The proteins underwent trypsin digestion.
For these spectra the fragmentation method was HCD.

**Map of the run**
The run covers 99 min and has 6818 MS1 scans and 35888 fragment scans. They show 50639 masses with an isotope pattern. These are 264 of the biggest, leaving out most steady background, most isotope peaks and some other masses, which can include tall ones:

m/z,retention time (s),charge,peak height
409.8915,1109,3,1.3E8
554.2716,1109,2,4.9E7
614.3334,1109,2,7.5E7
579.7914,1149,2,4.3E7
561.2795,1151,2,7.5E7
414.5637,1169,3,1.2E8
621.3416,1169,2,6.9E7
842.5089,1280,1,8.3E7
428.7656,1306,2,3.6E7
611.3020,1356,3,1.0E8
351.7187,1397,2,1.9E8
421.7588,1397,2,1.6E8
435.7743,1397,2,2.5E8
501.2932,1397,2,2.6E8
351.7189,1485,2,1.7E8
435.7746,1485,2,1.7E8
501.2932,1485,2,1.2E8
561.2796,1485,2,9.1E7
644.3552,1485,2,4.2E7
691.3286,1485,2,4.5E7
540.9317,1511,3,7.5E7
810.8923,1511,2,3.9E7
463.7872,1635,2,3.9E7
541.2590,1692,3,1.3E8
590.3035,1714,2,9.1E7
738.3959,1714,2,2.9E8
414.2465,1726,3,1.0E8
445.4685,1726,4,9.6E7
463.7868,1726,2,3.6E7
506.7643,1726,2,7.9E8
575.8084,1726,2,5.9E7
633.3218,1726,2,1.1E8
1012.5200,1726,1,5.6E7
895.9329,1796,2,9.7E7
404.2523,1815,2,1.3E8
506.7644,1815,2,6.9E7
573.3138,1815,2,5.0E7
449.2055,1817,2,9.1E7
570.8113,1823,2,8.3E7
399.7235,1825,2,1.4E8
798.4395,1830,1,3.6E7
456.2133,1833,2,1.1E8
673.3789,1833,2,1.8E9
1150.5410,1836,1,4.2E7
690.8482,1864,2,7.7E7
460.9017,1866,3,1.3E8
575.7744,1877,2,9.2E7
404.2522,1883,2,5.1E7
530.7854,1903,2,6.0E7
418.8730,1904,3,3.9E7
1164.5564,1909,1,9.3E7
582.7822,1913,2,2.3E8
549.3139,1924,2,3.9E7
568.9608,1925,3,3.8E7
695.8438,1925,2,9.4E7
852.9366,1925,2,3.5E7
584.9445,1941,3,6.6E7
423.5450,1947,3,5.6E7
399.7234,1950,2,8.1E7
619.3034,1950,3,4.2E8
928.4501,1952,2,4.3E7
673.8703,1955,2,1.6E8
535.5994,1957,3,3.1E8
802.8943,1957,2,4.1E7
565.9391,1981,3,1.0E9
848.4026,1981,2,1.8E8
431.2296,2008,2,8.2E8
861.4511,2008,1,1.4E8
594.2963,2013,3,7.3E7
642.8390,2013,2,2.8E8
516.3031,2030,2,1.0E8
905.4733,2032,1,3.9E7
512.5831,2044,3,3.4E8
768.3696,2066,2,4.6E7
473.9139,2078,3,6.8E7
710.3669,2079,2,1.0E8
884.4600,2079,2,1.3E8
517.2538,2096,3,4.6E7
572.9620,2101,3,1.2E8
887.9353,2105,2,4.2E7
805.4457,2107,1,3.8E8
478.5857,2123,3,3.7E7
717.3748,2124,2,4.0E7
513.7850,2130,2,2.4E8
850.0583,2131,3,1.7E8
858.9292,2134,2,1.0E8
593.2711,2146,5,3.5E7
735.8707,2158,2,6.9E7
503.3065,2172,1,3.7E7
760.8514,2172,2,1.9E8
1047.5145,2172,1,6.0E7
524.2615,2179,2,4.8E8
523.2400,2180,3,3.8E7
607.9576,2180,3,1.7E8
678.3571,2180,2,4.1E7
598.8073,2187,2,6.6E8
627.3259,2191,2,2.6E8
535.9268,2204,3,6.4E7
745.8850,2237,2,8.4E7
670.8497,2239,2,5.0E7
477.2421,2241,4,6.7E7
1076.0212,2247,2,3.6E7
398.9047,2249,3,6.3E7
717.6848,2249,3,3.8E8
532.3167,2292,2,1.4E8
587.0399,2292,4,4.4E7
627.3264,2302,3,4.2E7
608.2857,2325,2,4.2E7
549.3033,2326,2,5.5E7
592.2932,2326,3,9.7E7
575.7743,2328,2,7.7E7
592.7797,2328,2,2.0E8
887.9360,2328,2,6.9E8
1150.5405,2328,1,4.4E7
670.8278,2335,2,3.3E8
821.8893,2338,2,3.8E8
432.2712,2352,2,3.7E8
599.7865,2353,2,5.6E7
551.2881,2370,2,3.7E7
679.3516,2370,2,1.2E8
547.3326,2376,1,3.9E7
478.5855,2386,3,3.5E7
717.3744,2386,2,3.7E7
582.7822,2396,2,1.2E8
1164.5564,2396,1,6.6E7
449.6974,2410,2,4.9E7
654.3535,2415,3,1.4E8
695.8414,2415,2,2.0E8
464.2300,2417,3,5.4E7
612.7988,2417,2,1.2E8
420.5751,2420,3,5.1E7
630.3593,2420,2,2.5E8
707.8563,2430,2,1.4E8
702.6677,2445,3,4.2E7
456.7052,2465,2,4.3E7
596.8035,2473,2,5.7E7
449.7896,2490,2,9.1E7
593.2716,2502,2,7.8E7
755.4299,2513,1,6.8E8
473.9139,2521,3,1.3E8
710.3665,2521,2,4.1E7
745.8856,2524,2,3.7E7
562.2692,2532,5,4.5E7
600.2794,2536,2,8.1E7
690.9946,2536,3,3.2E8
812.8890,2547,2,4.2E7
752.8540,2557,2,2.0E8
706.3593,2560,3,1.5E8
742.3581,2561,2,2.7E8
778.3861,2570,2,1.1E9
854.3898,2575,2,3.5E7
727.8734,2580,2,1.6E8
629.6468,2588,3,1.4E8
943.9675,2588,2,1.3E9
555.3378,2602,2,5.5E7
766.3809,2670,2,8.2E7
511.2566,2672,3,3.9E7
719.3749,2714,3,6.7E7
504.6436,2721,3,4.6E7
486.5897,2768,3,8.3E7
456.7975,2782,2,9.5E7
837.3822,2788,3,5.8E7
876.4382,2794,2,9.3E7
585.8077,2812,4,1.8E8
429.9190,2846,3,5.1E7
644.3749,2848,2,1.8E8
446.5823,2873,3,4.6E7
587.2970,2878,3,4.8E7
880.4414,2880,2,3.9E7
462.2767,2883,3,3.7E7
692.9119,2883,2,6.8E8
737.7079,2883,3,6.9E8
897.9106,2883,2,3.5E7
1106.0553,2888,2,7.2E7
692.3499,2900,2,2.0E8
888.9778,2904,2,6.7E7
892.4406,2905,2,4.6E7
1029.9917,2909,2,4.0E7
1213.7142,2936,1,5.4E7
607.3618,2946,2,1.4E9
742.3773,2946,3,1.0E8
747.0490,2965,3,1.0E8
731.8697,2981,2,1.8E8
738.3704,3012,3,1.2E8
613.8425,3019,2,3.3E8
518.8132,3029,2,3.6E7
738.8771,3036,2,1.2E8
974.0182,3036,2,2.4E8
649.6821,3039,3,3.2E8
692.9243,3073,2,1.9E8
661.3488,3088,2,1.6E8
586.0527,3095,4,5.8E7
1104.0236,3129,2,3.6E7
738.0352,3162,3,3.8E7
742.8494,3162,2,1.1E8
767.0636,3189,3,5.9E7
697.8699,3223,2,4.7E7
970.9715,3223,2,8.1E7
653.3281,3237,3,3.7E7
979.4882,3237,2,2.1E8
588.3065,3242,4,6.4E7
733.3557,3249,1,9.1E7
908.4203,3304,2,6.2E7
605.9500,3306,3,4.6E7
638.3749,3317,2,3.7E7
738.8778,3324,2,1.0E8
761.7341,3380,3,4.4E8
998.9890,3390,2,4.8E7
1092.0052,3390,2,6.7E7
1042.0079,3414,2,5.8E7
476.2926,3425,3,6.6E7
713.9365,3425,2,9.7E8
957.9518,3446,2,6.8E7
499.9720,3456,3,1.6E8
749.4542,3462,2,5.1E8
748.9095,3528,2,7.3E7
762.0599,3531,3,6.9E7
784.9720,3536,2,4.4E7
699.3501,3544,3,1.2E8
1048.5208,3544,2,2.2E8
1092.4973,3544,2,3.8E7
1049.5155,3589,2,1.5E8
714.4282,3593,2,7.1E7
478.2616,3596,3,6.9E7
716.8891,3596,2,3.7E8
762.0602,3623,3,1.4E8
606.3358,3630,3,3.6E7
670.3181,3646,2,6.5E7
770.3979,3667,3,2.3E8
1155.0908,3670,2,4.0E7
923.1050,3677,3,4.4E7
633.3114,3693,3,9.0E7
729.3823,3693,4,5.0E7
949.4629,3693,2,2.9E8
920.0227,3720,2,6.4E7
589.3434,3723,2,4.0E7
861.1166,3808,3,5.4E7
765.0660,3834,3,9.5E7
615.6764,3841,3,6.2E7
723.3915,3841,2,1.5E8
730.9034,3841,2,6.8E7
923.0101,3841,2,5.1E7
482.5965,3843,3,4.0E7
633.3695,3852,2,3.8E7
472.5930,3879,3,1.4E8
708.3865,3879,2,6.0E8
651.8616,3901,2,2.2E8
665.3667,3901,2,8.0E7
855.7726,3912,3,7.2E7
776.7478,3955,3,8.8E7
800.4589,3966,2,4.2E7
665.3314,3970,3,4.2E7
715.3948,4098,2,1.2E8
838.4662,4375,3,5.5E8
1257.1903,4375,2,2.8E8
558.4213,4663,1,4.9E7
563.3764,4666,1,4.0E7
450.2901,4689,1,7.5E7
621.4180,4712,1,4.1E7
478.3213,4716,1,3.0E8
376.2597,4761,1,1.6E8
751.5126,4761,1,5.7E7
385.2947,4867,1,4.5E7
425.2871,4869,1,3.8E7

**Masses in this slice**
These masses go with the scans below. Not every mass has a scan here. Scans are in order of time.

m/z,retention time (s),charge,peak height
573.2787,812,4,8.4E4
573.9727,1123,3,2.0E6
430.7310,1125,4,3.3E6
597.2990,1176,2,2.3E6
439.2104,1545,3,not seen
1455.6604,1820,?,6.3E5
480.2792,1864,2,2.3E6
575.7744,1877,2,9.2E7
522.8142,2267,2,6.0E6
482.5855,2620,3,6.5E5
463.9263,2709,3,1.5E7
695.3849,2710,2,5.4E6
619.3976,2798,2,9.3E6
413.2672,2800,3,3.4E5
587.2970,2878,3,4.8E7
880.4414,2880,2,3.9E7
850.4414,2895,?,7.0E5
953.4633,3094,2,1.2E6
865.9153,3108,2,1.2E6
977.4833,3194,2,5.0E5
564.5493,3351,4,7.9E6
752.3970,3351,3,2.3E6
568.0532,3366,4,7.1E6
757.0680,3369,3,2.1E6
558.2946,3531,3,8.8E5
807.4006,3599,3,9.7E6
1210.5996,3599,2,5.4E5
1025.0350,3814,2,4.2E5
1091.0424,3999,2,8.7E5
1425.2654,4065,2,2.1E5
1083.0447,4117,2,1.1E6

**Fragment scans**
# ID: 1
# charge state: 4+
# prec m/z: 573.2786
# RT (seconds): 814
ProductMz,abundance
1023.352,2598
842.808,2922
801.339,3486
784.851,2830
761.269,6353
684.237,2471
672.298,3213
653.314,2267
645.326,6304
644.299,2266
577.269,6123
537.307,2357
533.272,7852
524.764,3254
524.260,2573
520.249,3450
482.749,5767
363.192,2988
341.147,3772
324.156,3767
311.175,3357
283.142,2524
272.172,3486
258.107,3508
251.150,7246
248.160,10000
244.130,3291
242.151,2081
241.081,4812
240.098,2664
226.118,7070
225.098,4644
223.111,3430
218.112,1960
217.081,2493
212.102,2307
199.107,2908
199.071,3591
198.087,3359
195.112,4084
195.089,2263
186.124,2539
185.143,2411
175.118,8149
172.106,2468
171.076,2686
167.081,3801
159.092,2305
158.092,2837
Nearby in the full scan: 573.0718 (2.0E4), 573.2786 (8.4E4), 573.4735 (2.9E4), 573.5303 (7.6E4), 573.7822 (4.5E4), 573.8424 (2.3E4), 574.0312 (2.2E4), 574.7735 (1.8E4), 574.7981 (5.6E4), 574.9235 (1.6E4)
Ions assigned: [(248.160, "y2 +TK"), (363.192, "y3 +D"), (645.326, "y6 +GPQ"), (251.150, "b2 +LH"), (537.307, "b4 +K[+57.0215]T"), (482.749, "b8++"), (533.272, "b9++ +T"), (524.260, "b9-H2O++"), (524.764, "b9-NH3++"), (283.142, "int(GPQ)"), (324.156, "int(PPE)"), (341.147, "int(PQD)")]
Best candidate: LHK[+57.0215]TPQSDTPPEQEGPQDTK
Est. probability: 35%
Lower-ranked matches: other - 65%

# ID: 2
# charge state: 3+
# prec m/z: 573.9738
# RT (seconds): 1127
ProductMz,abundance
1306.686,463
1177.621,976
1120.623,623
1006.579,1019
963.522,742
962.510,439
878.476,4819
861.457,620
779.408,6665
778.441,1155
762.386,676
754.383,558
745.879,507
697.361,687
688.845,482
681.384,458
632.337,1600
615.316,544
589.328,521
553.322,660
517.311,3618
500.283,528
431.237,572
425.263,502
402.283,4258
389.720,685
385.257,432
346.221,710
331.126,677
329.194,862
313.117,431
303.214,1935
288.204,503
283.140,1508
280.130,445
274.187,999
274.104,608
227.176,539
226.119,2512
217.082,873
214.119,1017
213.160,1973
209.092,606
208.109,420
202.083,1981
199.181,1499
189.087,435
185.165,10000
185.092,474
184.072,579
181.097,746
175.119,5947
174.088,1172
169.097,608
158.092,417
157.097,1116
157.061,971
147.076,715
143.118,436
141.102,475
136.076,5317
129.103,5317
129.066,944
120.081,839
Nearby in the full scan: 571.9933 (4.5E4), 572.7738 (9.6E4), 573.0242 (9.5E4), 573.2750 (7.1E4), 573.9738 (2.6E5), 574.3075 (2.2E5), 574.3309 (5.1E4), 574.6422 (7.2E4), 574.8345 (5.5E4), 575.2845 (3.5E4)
Ions assigned: [(175.119, "y1 +R"), (274.187, "y2 +V"), (402.283, "y3 +K"), (517.311, "y4 +D"), (632.337, "y5 +D"), (779.408, "y6 +F"), (878.476, "y7 +V"), (1006.579, "y8 +K"), (1120.623, "y9 +N"), (1177.621, "y10 +G"), (589.328, "y10++"), (1306.686, "y11 +E"), (697.361, "y12++ +S"), (754.383, "y13++ +N"), (213.160, "b2 +IV"), (158.092, "y1-NH3"), (385.257, "y3-NH3"), (500.283, "y4-NH3"), (615.316, "y5-NH3"), (762.386, "y6-NH3"), (861.457, "y7-NH3"), (688.845, "y12-NH3++"), (745.879, "y13-NH3++"), (185.165, "a2"), (174.088, "int(NS-CO)"), (184.072, "int(NS-H2O)"), (189.087, "int(SE-CO)"), (202.083, "int(NS)"), (214.119, "int(VN)"), (217.082, "int(SE)"), (274.104, "int(SEG)"), (313.117, "int(NSE-H2O)"), (331.126, "int(NSE)"), (120.081, "imm(F)")]
Best candidate: IVNSEGNKVFDDKVR
Est. probability: 99%

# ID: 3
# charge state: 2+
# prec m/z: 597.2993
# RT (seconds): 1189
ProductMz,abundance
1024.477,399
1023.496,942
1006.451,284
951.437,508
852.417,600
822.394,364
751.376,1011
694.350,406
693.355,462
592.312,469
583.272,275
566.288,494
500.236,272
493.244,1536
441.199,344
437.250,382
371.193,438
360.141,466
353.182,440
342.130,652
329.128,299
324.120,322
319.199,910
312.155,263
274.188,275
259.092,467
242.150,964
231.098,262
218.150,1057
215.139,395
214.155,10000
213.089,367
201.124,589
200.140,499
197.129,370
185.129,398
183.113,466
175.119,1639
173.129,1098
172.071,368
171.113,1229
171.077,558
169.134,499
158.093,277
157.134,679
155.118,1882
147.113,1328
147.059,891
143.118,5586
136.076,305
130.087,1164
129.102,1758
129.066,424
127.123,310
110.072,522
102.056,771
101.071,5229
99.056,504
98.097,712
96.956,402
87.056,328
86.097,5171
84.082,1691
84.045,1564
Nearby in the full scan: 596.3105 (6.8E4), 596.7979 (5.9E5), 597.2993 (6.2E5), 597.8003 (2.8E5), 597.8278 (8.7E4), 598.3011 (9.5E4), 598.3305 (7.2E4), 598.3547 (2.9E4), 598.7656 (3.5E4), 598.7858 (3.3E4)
Ions assigned: [(175.119, "y1 +R"), (274.188, "y2 +V"), (437.250, "y3 +Y"), (566.288, "y4 +E"), (694.350, "y5 +Q"), (751.376, "y6 +G"), (852.417, "y7 +T"), (1023.496, "y9 +GN"), (171.113, "b2 +GI"), (158.093, "y1-NH3"), (1006.451, "y9-NH3"), (143.118, "a2"), (200.140, "a3"), (84.045, "imm(E-H2O)"), (86.097, "imm(L/I)"), (87.056, "imm(N)"), (101.071, "imm(Q)"), (102.056, "imm(E)"), (136.076, "imm(Y)")]
Best candidate: GIGNTGQEYVR
Est. probability: 99%

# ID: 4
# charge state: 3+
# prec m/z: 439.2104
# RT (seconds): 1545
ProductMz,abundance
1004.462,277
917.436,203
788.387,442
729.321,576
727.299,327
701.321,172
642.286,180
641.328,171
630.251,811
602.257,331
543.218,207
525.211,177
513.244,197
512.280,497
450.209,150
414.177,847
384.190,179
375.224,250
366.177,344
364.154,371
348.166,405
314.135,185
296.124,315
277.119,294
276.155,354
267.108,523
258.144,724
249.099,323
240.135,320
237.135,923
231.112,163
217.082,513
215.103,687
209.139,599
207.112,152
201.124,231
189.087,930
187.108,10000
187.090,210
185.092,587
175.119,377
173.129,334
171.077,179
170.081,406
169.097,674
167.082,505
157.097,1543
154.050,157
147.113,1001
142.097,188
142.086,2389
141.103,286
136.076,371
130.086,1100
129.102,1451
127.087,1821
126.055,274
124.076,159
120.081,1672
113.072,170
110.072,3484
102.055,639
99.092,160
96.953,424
Ions assigned: [(147.113, "y1 +K"), (276.155, "y2 +E"), (375.224, "y3 +V"), (512.280, "y4 +H"), (641.328, "y5 +E"), (788.387, "y6 +F"), (917.436, "y7 +E"), (1004.462, "y8 +S"), (215.103, "b2 +DV"), (129.102, "y1-H2O"), (130.086, "y1-NH3"), (258.144, "y2-H2O"), (450.209, "y7-H2O++"), (187.108, "a2"), (157.097, "int(PS-CO)"), (167.082, "int(PS-H2O)"), (185.092, "int(PS)"), (189.087, "int(SE-CO)"), (209.139, "int(HV-CO)"), (217.082, "int(SE)"), (237.135, "int(HV)"), (249.099, "int(EH-H2O)"), (267.108, "int(EH)"), (277.119, "int(EF)"), (296.124, "int(PSE-H2O)"), (314.135, "int(PSE)"), (348.166, "int(EHV-H2O)"), (366.177, "int(EHV)"), (414.177, "int(FEH)"), (513.244, "int(FEHV)"), (543.218, "int(EFEH)"), (727.299, "int(PSEFEH)"), (102.055, "imm(E)"), (110.072, "imm(H)"), (120.081, "imm(F)")]
Best candidate: DVPSEFEHVEK
Est. probability: 99%

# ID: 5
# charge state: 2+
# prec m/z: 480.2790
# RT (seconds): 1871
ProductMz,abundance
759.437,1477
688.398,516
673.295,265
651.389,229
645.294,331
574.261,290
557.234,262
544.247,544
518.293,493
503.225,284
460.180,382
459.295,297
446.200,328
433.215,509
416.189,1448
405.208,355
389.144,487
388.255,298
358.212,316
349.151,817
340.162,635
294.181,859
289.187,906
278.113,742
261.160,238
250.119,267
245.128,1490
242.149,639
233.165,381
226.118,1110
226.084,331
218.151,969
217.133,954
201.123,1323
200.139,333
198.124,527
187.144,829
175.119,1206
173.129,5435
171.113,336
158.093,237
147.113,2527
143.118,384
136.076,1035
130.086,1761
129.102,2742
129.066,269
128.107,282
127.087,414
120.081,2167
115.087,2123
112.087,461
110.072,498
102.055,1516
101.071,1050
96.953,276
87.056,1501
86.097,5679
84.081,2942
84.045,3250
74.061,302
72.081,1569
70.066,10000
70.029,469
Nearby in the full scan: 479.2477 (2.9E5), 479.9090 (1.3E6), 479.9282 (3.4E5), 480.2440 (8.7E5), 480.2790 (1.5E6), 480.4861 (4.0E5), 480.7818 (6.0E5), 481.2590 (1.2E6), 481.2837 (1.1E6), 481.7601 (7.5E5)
Ions assigned: [(175.119, "y1 +R"), (405.208, "y3 +TE"), (518.293, "y4 +I"), (688.398, "y6 +GI"), (759.437, "y7 +A"), (201.123, "b2 +SI"), (158.093, "y1-NH3"), (173.129, "a2"), (242.149, "int(IAG)"), (74.061, "imm(T)"), (84.045, "imm(E-H2O)"), (86.097, "imm(L/I)"), (102.055, "imm(E)"), (112.087, "imm(R-NH3)")]
Best candidate: SIAGIITER
Est. probability: 99%

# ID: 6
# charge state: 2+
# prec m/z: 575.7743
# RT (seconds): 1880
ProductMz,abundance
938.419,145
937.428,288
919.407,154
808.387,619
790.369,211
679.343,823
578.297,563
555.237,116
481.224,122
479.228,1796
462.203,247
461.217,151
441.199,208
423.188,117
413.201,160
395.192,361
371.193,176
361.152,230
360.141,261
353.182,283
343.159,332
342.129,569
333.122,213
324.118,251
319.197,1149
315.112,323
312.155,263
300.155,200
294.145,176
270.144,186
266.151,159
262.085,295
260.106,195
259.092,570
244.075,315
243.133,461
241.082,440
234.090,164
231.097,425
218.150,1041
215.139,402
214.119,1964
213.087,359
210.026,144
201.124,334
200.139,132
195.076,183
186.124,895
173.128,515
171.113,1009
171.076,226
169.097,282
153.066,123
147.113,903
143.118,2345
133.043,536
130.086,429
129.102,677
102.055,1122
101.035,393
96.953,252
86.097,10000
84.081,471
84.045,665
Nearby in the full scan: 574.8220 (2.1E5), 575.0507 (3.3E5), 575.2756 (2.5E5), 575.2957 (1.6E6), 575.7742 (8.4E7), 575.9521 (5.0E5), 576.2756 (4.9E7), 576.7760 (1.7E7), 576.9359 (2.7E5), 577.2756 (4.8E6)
Ions assigned: -
Best candidate: no confident match

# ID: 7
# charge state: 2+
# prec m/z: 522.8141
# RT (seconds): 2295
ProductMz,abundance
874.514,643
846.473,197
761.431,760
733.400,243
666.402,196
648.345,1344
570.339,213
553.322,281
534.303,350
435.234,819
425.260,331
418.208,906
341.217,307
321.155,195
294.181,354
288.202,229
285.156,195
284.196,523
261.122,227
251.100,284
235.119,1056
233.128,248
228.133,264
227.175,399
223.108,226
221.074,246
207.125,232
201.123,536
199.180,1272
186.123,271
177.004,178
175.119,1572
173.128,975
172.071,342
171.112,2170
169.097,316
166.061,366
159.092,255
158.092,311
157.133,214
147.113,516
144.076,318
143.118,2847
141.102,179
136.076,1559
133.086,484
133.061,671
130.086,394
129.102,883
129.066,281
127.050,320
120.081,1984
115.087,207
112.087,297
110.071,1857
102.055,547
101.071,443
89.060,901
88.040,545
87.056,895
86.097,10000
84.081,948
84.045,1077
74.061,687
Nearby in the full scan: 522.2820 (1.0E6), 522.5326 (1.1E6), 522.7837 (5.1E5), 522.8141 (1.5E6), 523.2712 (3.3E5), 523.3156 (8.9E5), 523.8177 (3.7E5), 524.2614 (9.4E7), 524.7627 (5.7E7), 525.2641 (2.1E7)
Ions assigned: [(175.119, "y1 +R"), (435.234, "y3 +PY"), (534.303, "y4 +V"), (648.345, "y5 +N"), (761.431, "y6 +I"), (874.514, "y7 +L"), (171.112, "b2 +AV"), (284.196, "b3 +L"), (158.092, "y1-NH3"), (321.155, "y2-NH3"), (418.208, "y3-NH3"), (143.118, "a2"), (199.180, "int(LI-CO)"), (227.175, "int(LI)"), (228.133, "int(IN)"), (233.128, "int(PY-CO)"), (261.122, "int(PY)"), (341.217, "int(LIN)"), (86.097, "imm(L/I)"), (87.056, "imm(N)"), (112.087, "imm(R-NH3)"), (136.076, "imm(Y)")]
Best candidate: AVLINVPYR
Est. probability: 99%

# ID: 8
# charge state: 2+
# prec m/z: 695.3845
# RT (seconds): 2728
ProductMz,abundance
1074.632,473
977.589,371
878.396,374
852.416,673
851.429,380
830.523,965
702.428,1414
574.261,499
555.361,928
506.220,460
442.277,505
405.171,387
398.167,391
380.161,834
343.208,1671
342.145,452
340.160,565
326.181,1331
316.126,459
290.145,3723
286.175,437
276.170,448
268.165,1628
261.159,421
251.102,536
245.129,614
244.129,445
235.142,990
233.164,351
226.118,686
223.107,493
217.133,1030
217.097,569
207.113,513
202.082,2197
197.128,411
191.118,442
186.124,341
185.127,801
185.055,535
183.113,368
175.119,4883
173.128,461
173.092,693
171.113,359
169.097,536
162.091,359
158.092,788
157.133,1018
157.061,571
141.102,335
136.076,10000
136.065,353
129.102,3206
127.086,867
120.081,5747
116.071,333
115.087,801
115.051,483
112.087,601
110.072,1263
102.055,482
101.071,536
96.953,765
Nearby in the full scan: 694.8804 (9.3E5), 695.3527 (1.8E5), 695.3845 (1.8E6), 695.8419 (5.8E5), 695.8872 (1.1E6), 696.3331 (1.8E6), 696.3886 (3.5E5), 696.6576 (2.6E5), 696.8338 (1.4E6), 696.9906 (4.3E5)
Ions assigned: [(175.119, "y1 +R"), (343.208, "y3 +PA"), (442.277, "y4 +V"), (555.361, "y5 +L"), (702.428, "y6 +F"), (830.523, "y7 +K"), (977.589, "y8 +F"), (202.082, "b2 +SN"), (316.126, "b3 +N"), (158.092, "y1-NH3"), (326.181, "y3-NH3"), (185.055, "b2-NH3"), (268.165, "int(VPA)"), (112.087, "imm(R-NH3)"), (120.081, "imm(F)")]
Best candidate: SNNPFKFLVPAR
Est. probability: 99%

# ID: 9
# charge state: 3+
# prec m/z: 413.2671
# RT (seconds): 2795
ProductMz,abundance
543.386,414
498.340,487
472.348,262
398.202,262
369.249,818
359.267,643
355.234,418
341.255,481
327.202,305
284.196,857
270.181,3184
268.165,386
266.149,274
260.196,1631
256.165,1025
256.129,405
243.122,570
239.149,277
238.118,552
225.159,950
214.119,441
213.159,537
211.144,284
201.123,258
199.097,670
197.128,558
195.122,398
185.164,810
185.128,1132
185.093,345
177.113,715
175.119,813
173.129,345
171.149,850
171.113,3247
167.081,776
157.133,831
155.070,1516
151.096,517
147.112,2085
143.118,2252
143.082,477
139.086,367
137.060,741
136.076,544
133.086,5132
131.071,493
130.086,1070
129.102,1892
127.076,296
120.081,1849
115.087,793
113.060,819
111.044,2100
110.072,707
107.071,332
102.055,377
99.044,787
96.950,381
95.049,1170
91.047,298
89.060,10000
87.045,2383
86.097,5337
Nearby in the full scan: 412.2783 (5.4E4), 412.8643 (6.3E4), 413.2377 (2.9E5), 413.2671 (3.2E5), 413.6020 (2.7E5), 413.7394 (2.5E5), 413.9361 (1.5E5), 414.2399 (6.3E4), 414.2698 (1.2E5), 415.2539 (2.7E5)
Ions assigned: [(147.112, "y1 +K"), (260.196, "y2 +I"), (359.267, "y3 +V"), (472.348, "y4 +L"), (543.386, "y5 +A"), (171.113, "b2 +VA"), (270.181, "b3 +V"), (369.249, "b4 +V"), (129.102, "y1-H2O"), (130.086, "y1-NH3"), (341.255, "y3-H2O"), (143.118, "a2"), (214.119, "int(AAA)"), (238.118, "int(PSA-H2O)"), (256.129, "int(PSA)"), (256.165, "int(AAL)"), (284.196, "int(ALV)"), (327.202, "int(AAAL)"), (355.234, "int(AALV)"), (398.202, "int(PSAAA)"), (86.097, "imm(L/I)")]
Best candidate: VAVVPSAAALVIK
Est. probability: 99%

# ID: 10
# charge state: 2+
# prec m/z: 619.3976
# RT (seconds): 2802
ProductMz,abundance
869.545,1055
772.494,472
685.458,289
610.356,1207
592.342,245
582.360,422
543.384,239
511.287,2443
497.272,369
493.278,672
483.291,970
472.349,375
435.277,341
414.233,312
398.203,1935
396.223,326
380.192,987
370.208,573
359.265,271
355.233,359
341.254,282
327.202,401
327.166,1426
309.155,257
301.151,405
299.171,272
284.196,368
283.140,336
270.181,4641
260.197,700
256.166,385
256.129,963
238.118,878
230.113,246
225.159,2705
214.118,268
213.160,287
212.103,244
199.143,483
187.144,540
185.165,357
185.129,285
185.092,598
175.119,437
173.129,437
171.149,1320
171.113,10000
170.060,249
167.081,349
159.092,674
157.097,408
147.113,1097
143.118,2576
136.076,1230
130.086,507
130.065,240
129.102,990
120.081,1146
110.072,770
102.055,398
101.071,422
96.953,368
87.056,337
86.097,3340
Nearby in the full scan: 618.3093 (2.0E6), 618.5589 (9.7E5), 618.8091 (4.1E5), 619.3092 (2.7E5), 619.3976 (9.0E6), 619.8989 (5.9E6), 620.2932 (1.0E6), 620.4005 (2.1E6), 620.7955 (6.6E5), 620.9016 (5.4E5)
Same neutral mass as scan 9, in a different charge state and at about the same time. Recurring here: scan 9's b2, b3, y1, y2, y3, y4 and y5.
Ions assigned: [(147.113, "y1 +K"), (260.197, "y2 +I"), (359.265, "y3 +V"), (472.349, "y4 +L"), (543.384, "y5 +A"), (685.458, "y7 +AA"), (772.494, "y8 +S"), (869.545, "y9 +P"), (435.277, "y9++"), (171.113, "b2 +VA"), (270.181, "b3 +V"), (129.102, "y1-H2O"), (130.086, "y1-NH3"), (341.254, "y3-H2O"), (143.118, "a2"), (157.097, "int(PS-CO)"), (167.081, "int(PS-H2O)"), (171.149, "int(VV-CO)"), (185.092, "int(PS)"), (185.129, "int(AL)"), (185.165, "int(LV-CO)"), (199.143, "int(VV)"), (212.103, "int(SAA-H2O)"), (213.160, "int(LV)"), (214.118, "int(AAA)"), (230.113, "int(SAA)"), (238.118, "int(PSA-H2O)"), (256.129, "int(PSA)"), (256.166, "int(AAL)"), (284.196, "int(ALV)"), (301.151, "int(SAAA)"), (327.166, "int(PSAA)"), (327.202, "int(AAAL)"), (355.233, "int(AALV)"), (398.203, "int(PSAAA)"), (511.287, "int(PSAAAL)"), (86.097, "imm(L/I)")]
Best candidate: VAVVPSAAALVIK
Est. probability: 99%

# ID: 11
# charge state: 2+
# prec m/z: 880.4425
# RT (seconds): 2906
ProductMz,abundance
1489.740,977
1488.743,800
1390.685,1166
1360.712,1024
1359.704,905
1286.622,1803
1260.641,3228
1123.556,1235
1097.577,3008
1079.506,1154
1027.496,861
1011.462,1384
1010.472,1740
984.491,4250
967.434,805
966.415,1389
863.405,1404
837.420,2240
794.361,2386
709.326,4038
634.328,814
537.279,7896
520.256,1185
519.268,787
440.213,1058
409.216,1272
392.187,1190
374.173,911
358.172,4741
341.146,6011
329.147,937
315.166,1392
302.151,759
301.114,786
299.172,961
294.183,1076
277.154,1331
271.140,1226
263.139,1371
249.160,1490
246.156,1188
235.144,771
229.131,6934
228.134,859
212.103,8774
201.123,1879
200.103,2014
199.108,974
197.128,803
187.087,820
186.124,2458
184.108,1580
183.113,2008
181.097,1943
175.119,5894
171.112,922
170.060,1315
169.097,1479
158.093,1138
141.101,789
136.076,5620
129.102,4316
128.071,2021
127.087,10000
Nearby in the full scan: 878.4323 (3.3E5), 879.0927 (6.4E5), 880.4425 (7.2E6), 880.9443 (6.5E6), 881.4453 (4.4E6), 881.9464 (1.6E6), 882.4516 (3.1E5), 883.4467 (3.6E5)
Ions assigned: [(175.119, "y1 +R"), (537.279, "y4 +FSQ"), (634.328, "y5 +P"), (794.361, "y6 +C[+57.0215]"), (966.415, "y8 +GD"), (1079.506, "y9 +L"), (1390.685, "y12 +PTI"), (299.172, "b4"), (158.093, "y1-NH3"), (519.268, "y4-H2O"), (520.256, "y4-NH3")]
Best candidate: AAVGAPTILGDC[+57.0215]PFSQR
Est. probability: 98%

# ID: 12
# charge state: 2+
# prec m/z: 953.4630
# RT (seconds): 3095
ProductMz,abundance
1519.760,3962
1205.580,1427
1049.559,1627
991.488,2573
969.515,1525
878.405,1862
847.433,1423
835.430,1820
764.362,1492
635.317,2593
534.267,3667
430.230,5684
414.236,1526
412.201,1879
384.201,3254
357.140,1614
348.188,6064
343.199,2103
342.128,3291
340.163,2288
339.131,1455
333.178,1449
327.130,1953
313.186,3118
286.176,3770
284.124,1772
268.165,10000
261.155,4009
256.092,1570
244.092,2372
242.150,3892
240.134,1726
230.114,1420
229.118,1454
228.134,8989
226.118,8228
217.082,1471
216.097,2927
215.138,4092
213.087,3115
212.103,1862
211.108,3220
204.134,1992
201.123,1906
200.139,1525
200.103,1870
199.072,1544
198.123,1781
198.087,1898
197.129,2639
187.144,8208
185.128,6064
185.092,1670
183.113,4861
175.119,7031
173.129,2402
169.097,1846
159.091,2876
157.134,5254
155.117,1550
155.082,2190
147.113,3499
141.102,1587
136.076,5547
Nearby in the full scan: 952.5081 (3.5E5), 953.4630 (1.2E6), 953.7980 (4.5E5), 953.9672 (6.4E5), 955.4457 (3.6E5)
Ions assigned: [(147.113, "y1 +K"), (204.134, "y2 +G"), (261.155, "y3 +G"), (348.188, "y4 +S"), (534.267, "y5 +W"), (635.317, "y6 +T"), (764.362, "y7 +E"), (878.405, "y8 +N"), (991.488, "y9 +L"), (1205.580, "y11 +DV"), (228.134, "b2 +LN"), (211.108, "b2-NH3"), (200.139, "a2"), (159.091, "imm(W)")]
Best candidate: LNTDGTVDVLNETWSGGK
Est. probability: 99%

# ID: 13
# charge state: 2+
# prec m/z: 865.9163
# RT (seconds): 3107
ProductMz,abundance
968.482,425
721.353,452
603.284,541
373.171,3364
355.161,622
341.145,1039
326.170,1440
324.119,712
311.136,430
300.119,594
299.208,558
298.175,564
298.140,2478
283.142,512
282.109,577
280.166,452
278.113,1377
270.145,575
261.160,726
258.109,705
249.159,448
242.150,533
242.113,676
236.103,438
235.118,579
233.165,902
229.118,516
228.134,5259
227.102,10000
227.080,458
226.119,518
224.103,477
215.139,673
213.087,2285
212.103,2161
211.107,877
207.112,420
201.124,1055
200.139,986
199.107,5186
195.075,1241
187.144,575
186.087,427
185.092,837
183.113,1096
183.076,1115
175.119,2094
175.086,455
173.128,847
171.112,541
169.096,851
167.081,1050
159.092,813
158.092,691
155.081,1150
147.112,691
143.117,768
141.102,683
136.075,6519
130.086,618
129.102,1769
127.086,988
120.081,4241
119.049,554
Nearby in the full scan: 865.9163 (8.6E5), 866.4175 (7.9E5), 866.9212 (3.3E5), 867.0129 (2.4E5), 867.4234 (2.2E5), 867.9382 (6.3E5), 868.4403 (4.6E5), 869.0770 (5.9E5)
Ions assigned: [(373.171, "y4"), (228.134, "b2 +LN"), (968.482, "b10"), (258.109, "y3-H2O"), (355.161, "y4-H2O"), (211.107, "b2-NH3"), (200.139, "a2"), (224.103, "int(GPS-H2O)"), (242.113, "int(GPS)"), (282.109, "int(SPD-H2O)"), (298.140, "int(PEA)"), (300.119, "int(SPD)"), (326.170, "int(PDI)"), (341.145, "int(NPE)"), (136.075, "imm(Y)")]
Best candidate: LNIGPSSSPDIYNPEAG
Est. probability: 60%
Lower-ranked matches: other - 40%

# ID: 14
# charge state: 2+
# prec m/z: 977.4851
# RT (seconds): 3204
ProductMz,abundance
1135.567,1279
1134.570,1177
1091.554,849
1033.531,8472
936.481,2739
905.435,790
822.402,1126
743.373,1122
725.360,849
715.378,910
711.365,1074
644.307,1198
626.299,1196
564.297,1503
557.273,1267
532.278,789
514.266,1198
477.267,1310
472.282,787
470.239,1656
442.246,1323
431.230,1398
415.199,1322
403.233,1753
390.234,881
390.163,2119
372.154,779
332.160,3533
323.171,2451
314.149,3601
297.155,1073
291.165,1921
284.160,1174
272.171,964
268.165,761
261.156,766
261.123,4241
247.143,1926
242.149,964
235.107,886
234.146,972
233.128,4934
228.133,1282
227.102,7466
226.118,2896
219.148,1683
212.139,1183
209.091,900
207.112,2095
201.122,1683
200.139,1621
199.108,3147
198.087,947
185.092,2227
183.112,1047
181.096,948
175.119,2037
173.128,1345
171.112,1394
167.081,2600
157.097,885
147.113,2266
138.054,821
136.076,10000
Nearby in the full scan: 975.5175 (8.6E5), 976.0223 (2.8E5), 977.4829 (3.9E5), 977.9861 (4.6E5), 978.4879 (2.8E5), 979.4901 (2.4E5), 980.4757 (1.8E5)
Ions assigned: [(147.113, "y1 +K"), (234.146, "y2 +S"), (291.165, "y3 +G"), (390.234, "y4 +V"), (477.267, "y5 +S"), (564.297, "y6 +S"), (711.365, "y7 +F"), (936.481, "y9 +PQ"), (1033.531, "y10 +P"), (1134.570, "y11 +T"), (261.123, "b2 +YP"), (390.163, "b3 +E"), (822.402, "y8-NH3"), (725.360, "y14-H2O++"), (372.154, "b3-H2O"), (233.128, "a2"), (314.149, "int(PSF-H2O)"), (323.171, "int(PPQ)"), (332.160, "int(PSF)"), (431.230, "int(PSFV)"), (470.239, "int(PPQF)"), (532.278, "int(PSFVT)"), (557.273, "int(PPQFS)"), (644.307, "int(PPQFSS)"), (136.076, "imm(Y)"), (1135.567, "y11 isotope")]
Best candidate: YPEPSFVTPPQFSSVGSK
Est. probability: 99%

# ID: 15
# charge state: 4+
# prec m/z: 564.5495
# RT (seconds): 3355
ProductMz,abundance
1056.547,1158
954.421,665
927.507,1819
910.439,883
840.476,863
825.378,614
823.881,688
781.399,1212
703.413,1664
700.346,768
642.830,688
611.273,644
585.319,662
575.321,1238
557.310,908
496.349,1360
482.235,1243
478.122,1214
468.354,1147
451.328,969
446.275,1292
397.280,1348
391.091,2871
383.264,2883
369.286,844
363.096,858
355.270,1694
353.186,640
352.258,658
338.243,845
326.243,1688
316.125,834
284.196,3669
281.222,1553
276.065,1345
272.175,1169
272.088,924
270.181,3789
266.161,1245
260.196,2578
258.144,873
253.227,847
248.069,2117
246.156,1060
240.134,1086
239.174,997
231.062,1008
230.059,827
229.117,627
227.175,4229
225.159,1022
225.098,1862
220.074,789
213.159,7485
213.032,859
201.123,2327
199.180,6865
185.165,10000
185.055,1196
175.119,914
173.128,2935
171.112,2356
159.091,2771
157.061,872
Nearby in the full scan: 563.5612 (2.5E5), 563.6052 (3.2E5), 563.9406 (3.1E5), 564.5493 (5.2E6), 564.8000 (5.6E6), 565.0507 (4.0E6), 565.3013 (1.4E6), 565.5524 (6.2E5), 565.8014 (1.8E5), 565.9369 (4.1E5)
Ions assigned: [(260.196, "y2 +IK"), (446.275, "y3 +W"), (575.321, "y4 +E"), (703.413, "y5 +K"), (840.476, "y6 +H"), (927.507, "y7 +S"), (1056.547, "y8 +E"), (585.319, "y9++ +L"), (642.830, "y10++ +D"), (700.346, "y11++ +D"), (823.881, "y13++ +SC[+57.0215]"), (213.159, "b2 +VL"), (326.243, "b3 +L"), (496.349, "b5 +LG"), (557.310, "y4-H2O"), (185.165, "a2"), (468.354, "a5"), (240.134, "int(GLS-H2O)"), (258.144, "int(GLS)"), (284.196, "int(LLG)"), (363.096, "int(SC[+57.0215]D)"), (391.091, "int(C[+57.0215]DD)"), (397.280, "int(LLLG)"), (478.122, "int(SC[+57.0215]DD)"), (482.235, "int(ESHK)"), (159.091, "imm(W)")]
Best candidate: VLLLGLSC[+57.0215]DDLESHKEWIK
Est. probability: 99%

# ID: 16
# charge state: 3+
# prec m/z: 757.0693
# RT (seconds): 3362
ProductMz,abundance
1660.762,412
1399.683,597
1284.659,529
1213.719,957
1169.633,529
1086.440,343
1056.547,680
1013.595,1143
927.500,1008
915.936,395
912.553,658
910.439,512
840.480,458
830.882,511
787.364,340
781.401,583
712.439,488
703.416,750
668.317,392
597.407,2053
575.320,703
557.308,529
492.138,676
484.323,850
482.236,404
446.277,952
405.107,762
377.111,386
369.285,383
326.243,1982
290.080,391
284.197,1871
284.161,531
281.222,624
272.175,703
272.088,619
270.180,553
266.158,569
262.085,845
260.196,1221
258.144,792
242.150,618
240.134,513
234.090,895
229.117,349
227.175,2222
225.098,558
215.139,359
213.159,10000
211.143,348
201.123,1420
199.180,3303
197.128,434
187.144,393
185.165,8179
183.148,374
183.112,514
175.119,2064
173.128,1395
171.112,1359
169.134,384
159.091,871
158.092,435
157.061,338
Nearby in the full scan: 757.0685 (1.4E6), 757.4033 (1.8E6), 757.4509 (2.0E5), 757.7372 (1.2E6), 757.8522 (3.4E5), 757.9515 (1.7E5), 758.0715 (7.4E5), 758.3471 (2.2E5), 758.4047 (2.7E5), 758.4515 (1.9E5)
Compared with scan 15, the neutral mass is about 14.02 Da heavier. The peaks in common include that scan's b3, y2, y3, y4, y5, y6, y7 and y8. Moved by the same mass, divided by the ion's charge: scan 15's y13++ to 830.882.
Ions assigned: [(260.196, "y2 +IK"), (446.277, "y3 +W"), (575.320, "y4 +E"), (703.416, "y5 +K"), (840.480, "y6 +H"), (927.500, "y7 +S"), (1056.547, "y8 +E"), (1169.633, "y9 +L"), (1284.659, "y10 +D"), (1399.683, "y11 +D"), (787.364, "y12++ +C[+71.0371]"), (1660.762, "y13 +S"), (830.882, "y13++"), (915.936, "y15++ +GL"), (213.159, "b2 +VL"), (326.243, "b3 +L"), (557.308, "y4-H2O"), (185.165, "a2"), (171.112, "int(LG)"), (173.128, "int(LS-CO)"), (183.112, "int(LS-H2O)"), (199.180, "int(LL-CO)"), (201.123, "int(LS)"), (225.098, "int(SH)"), (227.175, "int(LL)"), (229.117, "int(DL)"), (234.090, "int(SC[+71.0371]-CO)"), (240.134, "int(KE-H2O)"), (258.144, "int(KE)"), (262.085, "int(SC[+71.0371])"), (266.158, "int(HK)"), (284.197, "int(LLG)"), (290.080, "int(C[+71.0371]D)"), (377.111, "int(SC[+71.0371]D)"), (405.107, "int(C[+71.0371]DD)"), (482.236, "int(ESHK)"), (492.138, "int(SC[+71.0371]DD)"), (159.091, "imm(W)")]
Best candidate: VLLLGLSC[+71.0371]DDLESHKEWIK
Est. probability: 90%

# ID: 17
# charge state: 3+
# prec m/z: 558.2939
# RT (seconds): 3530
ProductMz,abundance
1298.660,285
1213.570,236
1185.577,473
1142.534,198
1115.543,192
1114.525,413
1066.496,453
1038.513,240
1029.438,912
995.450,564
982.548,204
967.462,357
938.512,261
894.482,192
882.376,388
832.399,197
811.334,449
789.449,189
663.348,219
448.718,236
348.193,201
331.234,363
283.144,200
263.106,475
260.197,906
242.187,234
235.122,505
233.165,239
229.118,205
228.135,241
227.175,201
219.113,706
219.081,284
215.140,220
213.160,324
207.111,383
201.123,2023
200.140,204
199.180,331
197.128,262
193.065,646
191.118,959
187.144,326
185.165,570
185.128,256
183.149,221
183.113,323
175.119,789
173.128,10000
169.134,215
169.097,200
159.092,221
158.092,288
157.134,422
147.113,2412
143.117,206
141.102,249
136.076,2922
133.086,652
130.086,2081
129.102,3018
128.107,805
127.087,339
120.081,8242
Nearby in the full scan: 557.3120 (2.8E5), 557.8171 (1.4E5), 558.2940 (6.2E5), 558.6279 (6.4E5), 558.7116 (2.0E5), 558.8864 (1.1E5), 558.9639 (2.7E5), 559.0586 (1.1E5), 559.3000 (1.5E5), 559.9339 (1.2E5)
Ions assigned: [(147.113, "y1 +K"), (260.197, "y2 +L"), (331.234, "y3 +A"), (663.348, "y11++"), (201.123, "b2 +SL"), (348.193, "b3 +F"), (129.102, "y1-H2O"), (130.086, "y1-NH3"), (242.187, "y2-H2O"), (183.113, "b2-H2O"), (173.128, "a2"), (157.134, "int(IA-CO)"), (185.128, "int(IA)"), (191.118, "int(FA-CO)"), (200.140, "int(NI-CO)"), (219.113, "int(FA)"), (228.135, "int(NI)"), (120.081, "imm(F)"), (136.076, "imm(Y)")]
Best candidate: SLFAYFDRDNIALK
Est. probability: 70%
Lower-ranked matches: other - 30%

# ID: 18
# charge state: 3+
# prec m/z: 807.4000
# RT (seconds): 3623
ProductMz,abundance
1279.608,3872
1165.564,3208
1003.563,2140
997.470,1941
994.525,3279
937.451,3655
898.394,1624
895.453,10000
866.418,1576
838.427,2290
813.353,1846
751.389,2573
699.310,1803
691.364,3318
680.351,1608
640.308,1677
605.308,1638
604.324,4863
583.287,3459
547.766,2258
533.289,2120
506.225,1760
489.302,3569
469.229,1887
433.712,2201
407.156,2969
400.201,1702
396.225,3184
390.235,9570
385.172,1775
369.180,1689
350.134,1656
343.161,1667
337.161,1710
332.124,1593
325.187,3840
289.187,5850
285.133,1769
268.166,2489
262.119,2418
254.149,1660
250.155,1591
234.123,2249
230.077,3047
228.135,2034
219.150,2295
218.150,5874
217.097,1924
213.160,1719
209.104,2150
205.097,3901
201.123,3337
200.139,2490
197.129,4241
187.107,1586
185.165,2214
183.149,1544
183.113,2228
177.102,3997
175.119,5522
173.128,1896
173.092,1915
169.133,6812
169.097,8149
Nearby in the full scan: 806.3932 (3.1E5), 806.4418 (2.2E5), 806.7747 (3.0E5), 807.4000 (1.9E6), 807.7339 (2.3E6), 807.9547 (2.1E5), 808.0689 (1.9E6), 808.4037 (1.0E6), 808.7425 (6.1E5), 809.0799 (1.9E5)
Ions assigned: [(218.150, "y2 +AK"), (289.187, "y3 +A"), (390.235, "y4 +T"), (489.302, "y5 +V"), (691.364, "y7 +SD"), (838.427, "y8 +F"), (895.453, "y9 +G"), (994.525, "y10 +V"), (169.097, "b2 +AP"), (268.166, "b3 +V"), (396.225, "b4 +Q"), (604.324, "b6 +AH"), (751.389, "b7 +F"), (937.451, "b9 +GE"), (469.229, "b9++"), (1165.564, "b11 +LD"), (583.287, "b11++"), (1279.608, "b12 +N"), (640.308, "b12++"), (200.139, "y2-H2O"), (201.123, "y2-NH3"), (187.107, "y4-NH3++"), (250.155, "b3-H2O"), (169.133, "int(PV-CO)"), (173.092, "int(TA)"), (177.102, "int(FG-CO)"), (197.129, "int(PV)"), (205.097, "int(FG)"), (209.104, "int(AH)"), (228.135, "int(VQ)"), (230.077, "int(DN)"), (234.123, "int(NF-CO)"), (262.119, "int(NF)"), (285.133, "int(HF)"), (325.187, "int(PVQ)"), (332.124, "int(FSD-H2O)"), (337.161, "int(QAH)"), (343.161, "int(LDN)"), (350.134, "int(FSD)"), (407.156, "int(GFSD)"), (680.351, "int(PVQAHF)")]
Best candidate: APVQAHFGELDNFVGFSDVTAAK
Est. probability: 99%

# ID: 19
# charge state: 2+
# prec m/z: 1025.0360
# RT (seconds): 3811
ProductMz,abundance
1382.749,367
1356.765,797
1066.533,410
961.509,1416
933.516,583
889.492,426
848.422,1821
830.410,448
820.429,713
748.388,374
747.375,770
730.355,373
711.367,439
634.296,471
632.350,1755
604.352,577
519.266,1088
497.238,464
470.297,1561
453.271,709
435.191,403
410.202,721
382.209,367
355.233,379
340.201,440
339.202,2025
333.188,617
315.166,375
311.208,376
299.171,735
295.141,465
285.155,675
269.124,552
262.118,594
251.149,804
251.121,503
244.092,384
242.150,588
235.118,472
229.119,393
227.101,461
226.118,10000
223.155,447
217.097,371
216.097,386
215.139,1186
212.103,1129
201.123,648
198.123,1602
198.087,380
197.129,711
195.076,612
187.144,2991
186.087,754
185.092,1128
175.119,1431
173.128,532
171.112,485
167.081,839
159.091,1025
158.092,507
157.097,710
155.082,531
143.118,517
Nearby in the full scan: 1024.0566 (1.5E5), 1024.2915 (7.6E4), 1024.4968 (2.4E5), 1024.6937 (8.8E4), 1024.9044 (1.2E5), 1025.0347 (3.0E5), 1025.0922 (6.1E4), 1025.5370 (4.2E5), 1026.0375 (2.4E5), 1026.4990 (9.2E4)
Ions assigned: [(470.297, "y4"), (215.139, "b2 +TI"), (711.367, "b7"), (848.422, "b8 +H"), (961.509, "b9 +L"), (355.233, "y3-H2O"), (453.271, "y4-NH3"), (197.129, "b2-H2O"), (830.410, "b8-H2O"), (187.144, "a2"), (820.429, "a8"), (933.516, "a9")]
Best candidate: TIDPNGLHLPSYSPSPQLI
Est. probability: 85%
Lower-ranked matches: other - 15%

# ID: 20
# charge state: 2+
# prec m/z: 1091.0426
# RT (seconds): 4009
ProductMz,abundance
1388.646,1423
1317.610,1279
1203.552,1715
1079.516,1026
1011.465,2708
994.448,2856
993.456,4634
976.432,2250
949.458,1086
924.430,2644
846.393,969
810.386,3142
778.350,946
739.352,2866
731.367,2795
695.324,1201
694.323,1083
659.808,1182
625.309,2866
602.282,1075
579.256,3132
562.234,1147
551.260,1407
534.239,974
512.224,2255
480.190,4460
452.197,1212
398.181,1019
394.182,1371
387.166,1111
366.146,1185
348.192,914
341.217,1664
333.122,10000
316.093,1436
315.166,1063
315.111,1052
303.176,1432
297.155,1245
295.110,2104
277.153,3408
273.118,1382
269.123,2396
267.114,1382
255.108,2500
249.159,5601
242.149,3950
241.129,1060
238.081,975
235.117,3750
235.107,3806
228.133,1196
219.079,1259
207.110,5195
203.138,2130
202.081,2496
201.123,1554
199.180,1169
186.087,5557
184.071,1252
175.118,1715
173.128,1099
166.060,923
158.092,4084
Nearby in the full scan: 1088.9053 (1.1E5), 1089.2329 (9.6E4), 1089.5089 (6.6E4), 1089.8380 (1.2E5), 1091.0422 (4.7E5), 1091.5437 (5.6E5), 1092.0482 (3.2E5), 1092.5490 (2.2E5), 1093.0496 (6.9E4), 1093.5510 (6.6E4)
Ions assigned: [(203.138, "y2 +AL"), (186.087, "b2 +NA"), (333.122, "b3 +M[+15.9949]"), (480.190, "b4 +F"), (579.256, "b5 +V"), (976.432, "b8 +PHY"), (1203.552, "b10 +NL"), (602.282, "b10++"), (1317.610, "b11 +N"), (1388.646, "b12 +A"), (348.192, "y3-H2O"), (269.123, "b3-CH4SO"), (315.111, "b3-H2O"), (316.093, "b3-NH3"), (562.234, "b5-NH3"), (158.092, "a2"), (452.197, "a4"), (551.260, "a5"), (255.108, "int(ANS-H2O)"), (273.118, "int(ANS)"), (297.155, "int(NSI-H2O)"), (315.166, "int(NSI)"), (366.146, "int(AM[+15.9949]F)"), (398.181, "int(PHY)"), (512.224, "int(PHYN)"), (625.309, "int(PHYNL)"), (739.352, "int(PHYNLN)")]
Best candidate: NAM[+15.9949]FVPHYNLNANSIIYAL
Est. probability: 50%
Lower-ranked matches: NAM[+15.9949]FVPHYNLNANSILYAL - 50%
I/L variants: identical fragment masses.

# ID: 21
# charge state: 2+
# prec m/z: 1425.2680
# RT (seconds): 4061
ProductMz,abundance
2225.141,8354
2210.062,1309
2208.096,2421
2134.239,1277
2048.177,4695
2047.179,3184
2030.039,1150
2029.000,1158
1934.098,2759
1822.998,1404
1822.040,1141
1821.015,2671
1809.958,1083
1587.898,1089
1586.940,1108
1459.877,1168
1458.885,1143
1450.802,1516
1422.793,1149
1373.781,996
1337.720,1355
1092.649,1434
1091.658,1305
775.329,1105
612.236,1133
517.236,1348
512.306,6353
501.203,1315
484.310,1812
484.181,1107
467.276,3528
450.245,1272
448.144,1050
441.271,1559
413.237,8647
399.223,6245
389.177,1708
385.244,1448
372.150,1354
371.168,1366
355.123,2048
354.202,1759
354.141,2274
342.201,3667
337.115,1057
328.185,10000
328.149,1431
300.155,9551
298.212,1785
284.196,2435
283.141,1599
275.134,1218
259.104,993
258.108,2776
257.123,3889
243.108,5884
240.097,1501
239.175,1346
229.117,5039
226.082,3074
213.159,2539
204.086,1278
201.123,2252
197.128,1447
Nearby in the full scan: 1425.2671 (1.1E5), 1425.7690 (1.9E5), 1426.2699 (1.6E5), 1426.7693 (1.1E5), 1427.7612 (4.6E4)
Ions assigned: [(275.134, "y2 +QQ"), (389.177, "y3 +N"), (517.236, "y4 +Q"), (775.329, "y7 +SGN"), (2029.000, "y18"), (2225.141, "y20 +PV"), (213.159, "b2 +VL"), (328.185, "b3 +D"), (441.271, "b4 +L"), (512.306, "b5 +A"), (1091.658, "b10"), (1373.781, "b13 +PGQ"), (257.123, "y2-H2O"), (258.108, "y2-NH3"), (371.168, "y3-H2O"), (372.150, "y3-NH3"), (2208.096, "y20-NH3"), (484.310, "a5"), (259.104, "int(SGN)"), (283.141, "int(PGQ)"), (298.212, "int(LAI)"), (300.155, "int(DLA)"), (342.201, "int(LDL)"), (413.237, "int(LDLA)")]
Best candidate: VLDLAIPVNRPGQIQSFLLSGNQNQQ
Est. probability: 45%
Lower-ranked matches: VLDLAIPVNRPGQLQSFLLSGNQNQQ - 45%
I/L variants: identical fragment masses.

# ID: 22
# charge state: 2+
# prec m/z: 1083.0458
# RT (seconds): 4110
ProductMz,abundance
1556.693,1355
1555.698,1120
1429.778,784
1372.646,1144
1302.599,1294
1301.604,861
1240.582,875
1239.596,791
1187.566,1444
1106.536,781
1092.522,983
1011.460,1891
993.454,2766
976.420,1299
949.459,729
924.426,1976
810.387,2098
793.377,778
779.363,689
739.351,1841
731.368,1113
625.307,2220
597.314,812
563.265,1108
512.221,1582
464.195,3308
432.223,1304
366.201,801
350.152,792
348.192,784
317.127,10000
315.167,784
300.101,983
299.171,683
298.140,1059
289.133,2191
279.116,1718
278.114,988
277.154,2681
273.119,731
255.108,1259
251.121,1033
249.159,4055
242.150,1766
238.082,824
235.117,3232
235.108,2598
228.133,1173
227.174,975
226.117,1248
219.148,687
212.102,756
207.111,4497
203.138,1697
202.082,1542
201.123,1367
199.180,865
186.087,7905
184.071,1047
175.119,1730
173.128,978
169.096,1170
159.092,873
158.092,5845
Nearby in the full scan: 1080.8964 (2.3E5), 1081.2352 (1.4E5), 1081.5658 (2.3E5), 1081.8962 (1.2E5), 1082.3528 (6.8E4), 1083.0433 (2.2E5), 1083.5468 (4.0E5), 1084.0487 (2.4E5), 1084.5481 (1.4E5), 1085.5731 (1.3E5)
Ions assigned: [(203.138, "y2 +AL"), (366.201, "y3 +Y"), (186.087, "b2 +NA"), (317.127, "b3 +M"), (464.195, "b4 +F"), (563.265, "b5 +V"), (1187.566, "b10"), (1301.604, "b11 +N"), (1372.646, "b12 +A"), (348.192, "y3-H2O"), (300.101, "b3-NH3"), (779.363, "b7-H2O"), (1555.698, "b14-H2O"), (1556.693, "b14-NH3"), (158.092, "a2"), (289.133, "a3"), (255.108, "int(ANS-H2O)"), (273.119, "int(ANS)"), (299.171, "int(LNA)"), (315.167, "int(NSI)"), (350.152, "int(AMF)"), (512.221, "int(PHYN)"), (625.307, "int(PHYNL)"), (739.351, "int(PHYNLN)"), (1302.599, "b11 isotope")]
Best candidate: NAMFVPHYNLNANSIIYAL
Est. probability: 50%
Lower-ranked matches: NAMFVPHYNLNANSILYAL - 50%
I/L variants: identical fragment masses.

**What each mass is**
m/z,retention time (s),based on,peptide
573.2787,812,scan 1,LHK[+57.0215]TPQSDTPPEQEGPQDTK (only a guess)
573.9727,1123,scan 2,IVNSEGNKVFDDKVR
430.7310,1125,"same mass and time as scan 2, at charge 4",IVNSEGNKVFDDKVR
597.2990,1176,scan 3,GIGNTGQEYVR
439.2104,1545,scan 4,DVPSEFEHVEK
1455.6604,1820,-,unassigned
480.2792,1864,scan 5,SIAGIITER
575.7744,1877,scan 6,unassigned
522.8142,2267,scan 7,AVLINVPYR
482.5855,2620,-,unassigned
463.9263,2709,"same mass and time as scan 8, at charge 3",SNNPFKFLVPAR
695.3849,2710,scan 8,SNNPFKFLVPAR
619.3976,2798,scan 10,VAVVPSAAALVIK
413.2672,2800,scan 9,VAVVPSAAALVIK
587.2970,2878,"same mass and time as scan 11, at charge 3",AAVGAPTILGDC[+57.0215]PFSQR
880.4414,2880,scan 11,AAVGAPTILGDC[+57.0215]PFSQR
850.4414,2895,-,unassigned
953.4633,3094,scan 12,LNTDGTVDVLNETWSGGK
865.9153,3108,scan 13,LNIGPSSSPDIYNPEAG (uncertain)
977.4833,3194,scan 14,YPEPSFVTPPQFSSVGSK
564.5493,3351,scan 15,VLLLGLSC[+57.0215]DDLESHKEWIK
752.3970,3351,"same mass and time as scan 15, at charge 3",VLLLGLSC[+57.0215]DDLESHKEWIK
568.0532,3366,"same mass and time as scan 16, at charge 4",VLLLGLSC[+71.0371]DDLESHKEWIK
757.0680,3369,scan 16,VLLLGLSC[+71.0371]DDLESHKEWIK
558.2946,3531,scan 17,SLFAYFDRDNIALK (uncertain)
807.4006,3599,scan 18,APVQAHFGELDNFVGFSDVTAAK
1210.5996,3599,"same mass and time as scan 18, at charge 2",APVQAHFGELDNFVGFSDVTAAK
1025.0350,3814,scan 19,TIDPNGLHLPSYSPSPQLI
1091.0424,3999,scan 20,NAM[+15.9949]FVPHYNLNANSIIYAL (I or L uncertain)
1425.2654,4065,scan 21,VLDLAIPVNRPGQIQSFLLSGNQNQQ (I or L uncertain)
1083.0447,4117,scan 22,NAMFVPHYNLNANSIIYAL (I or L uncertain)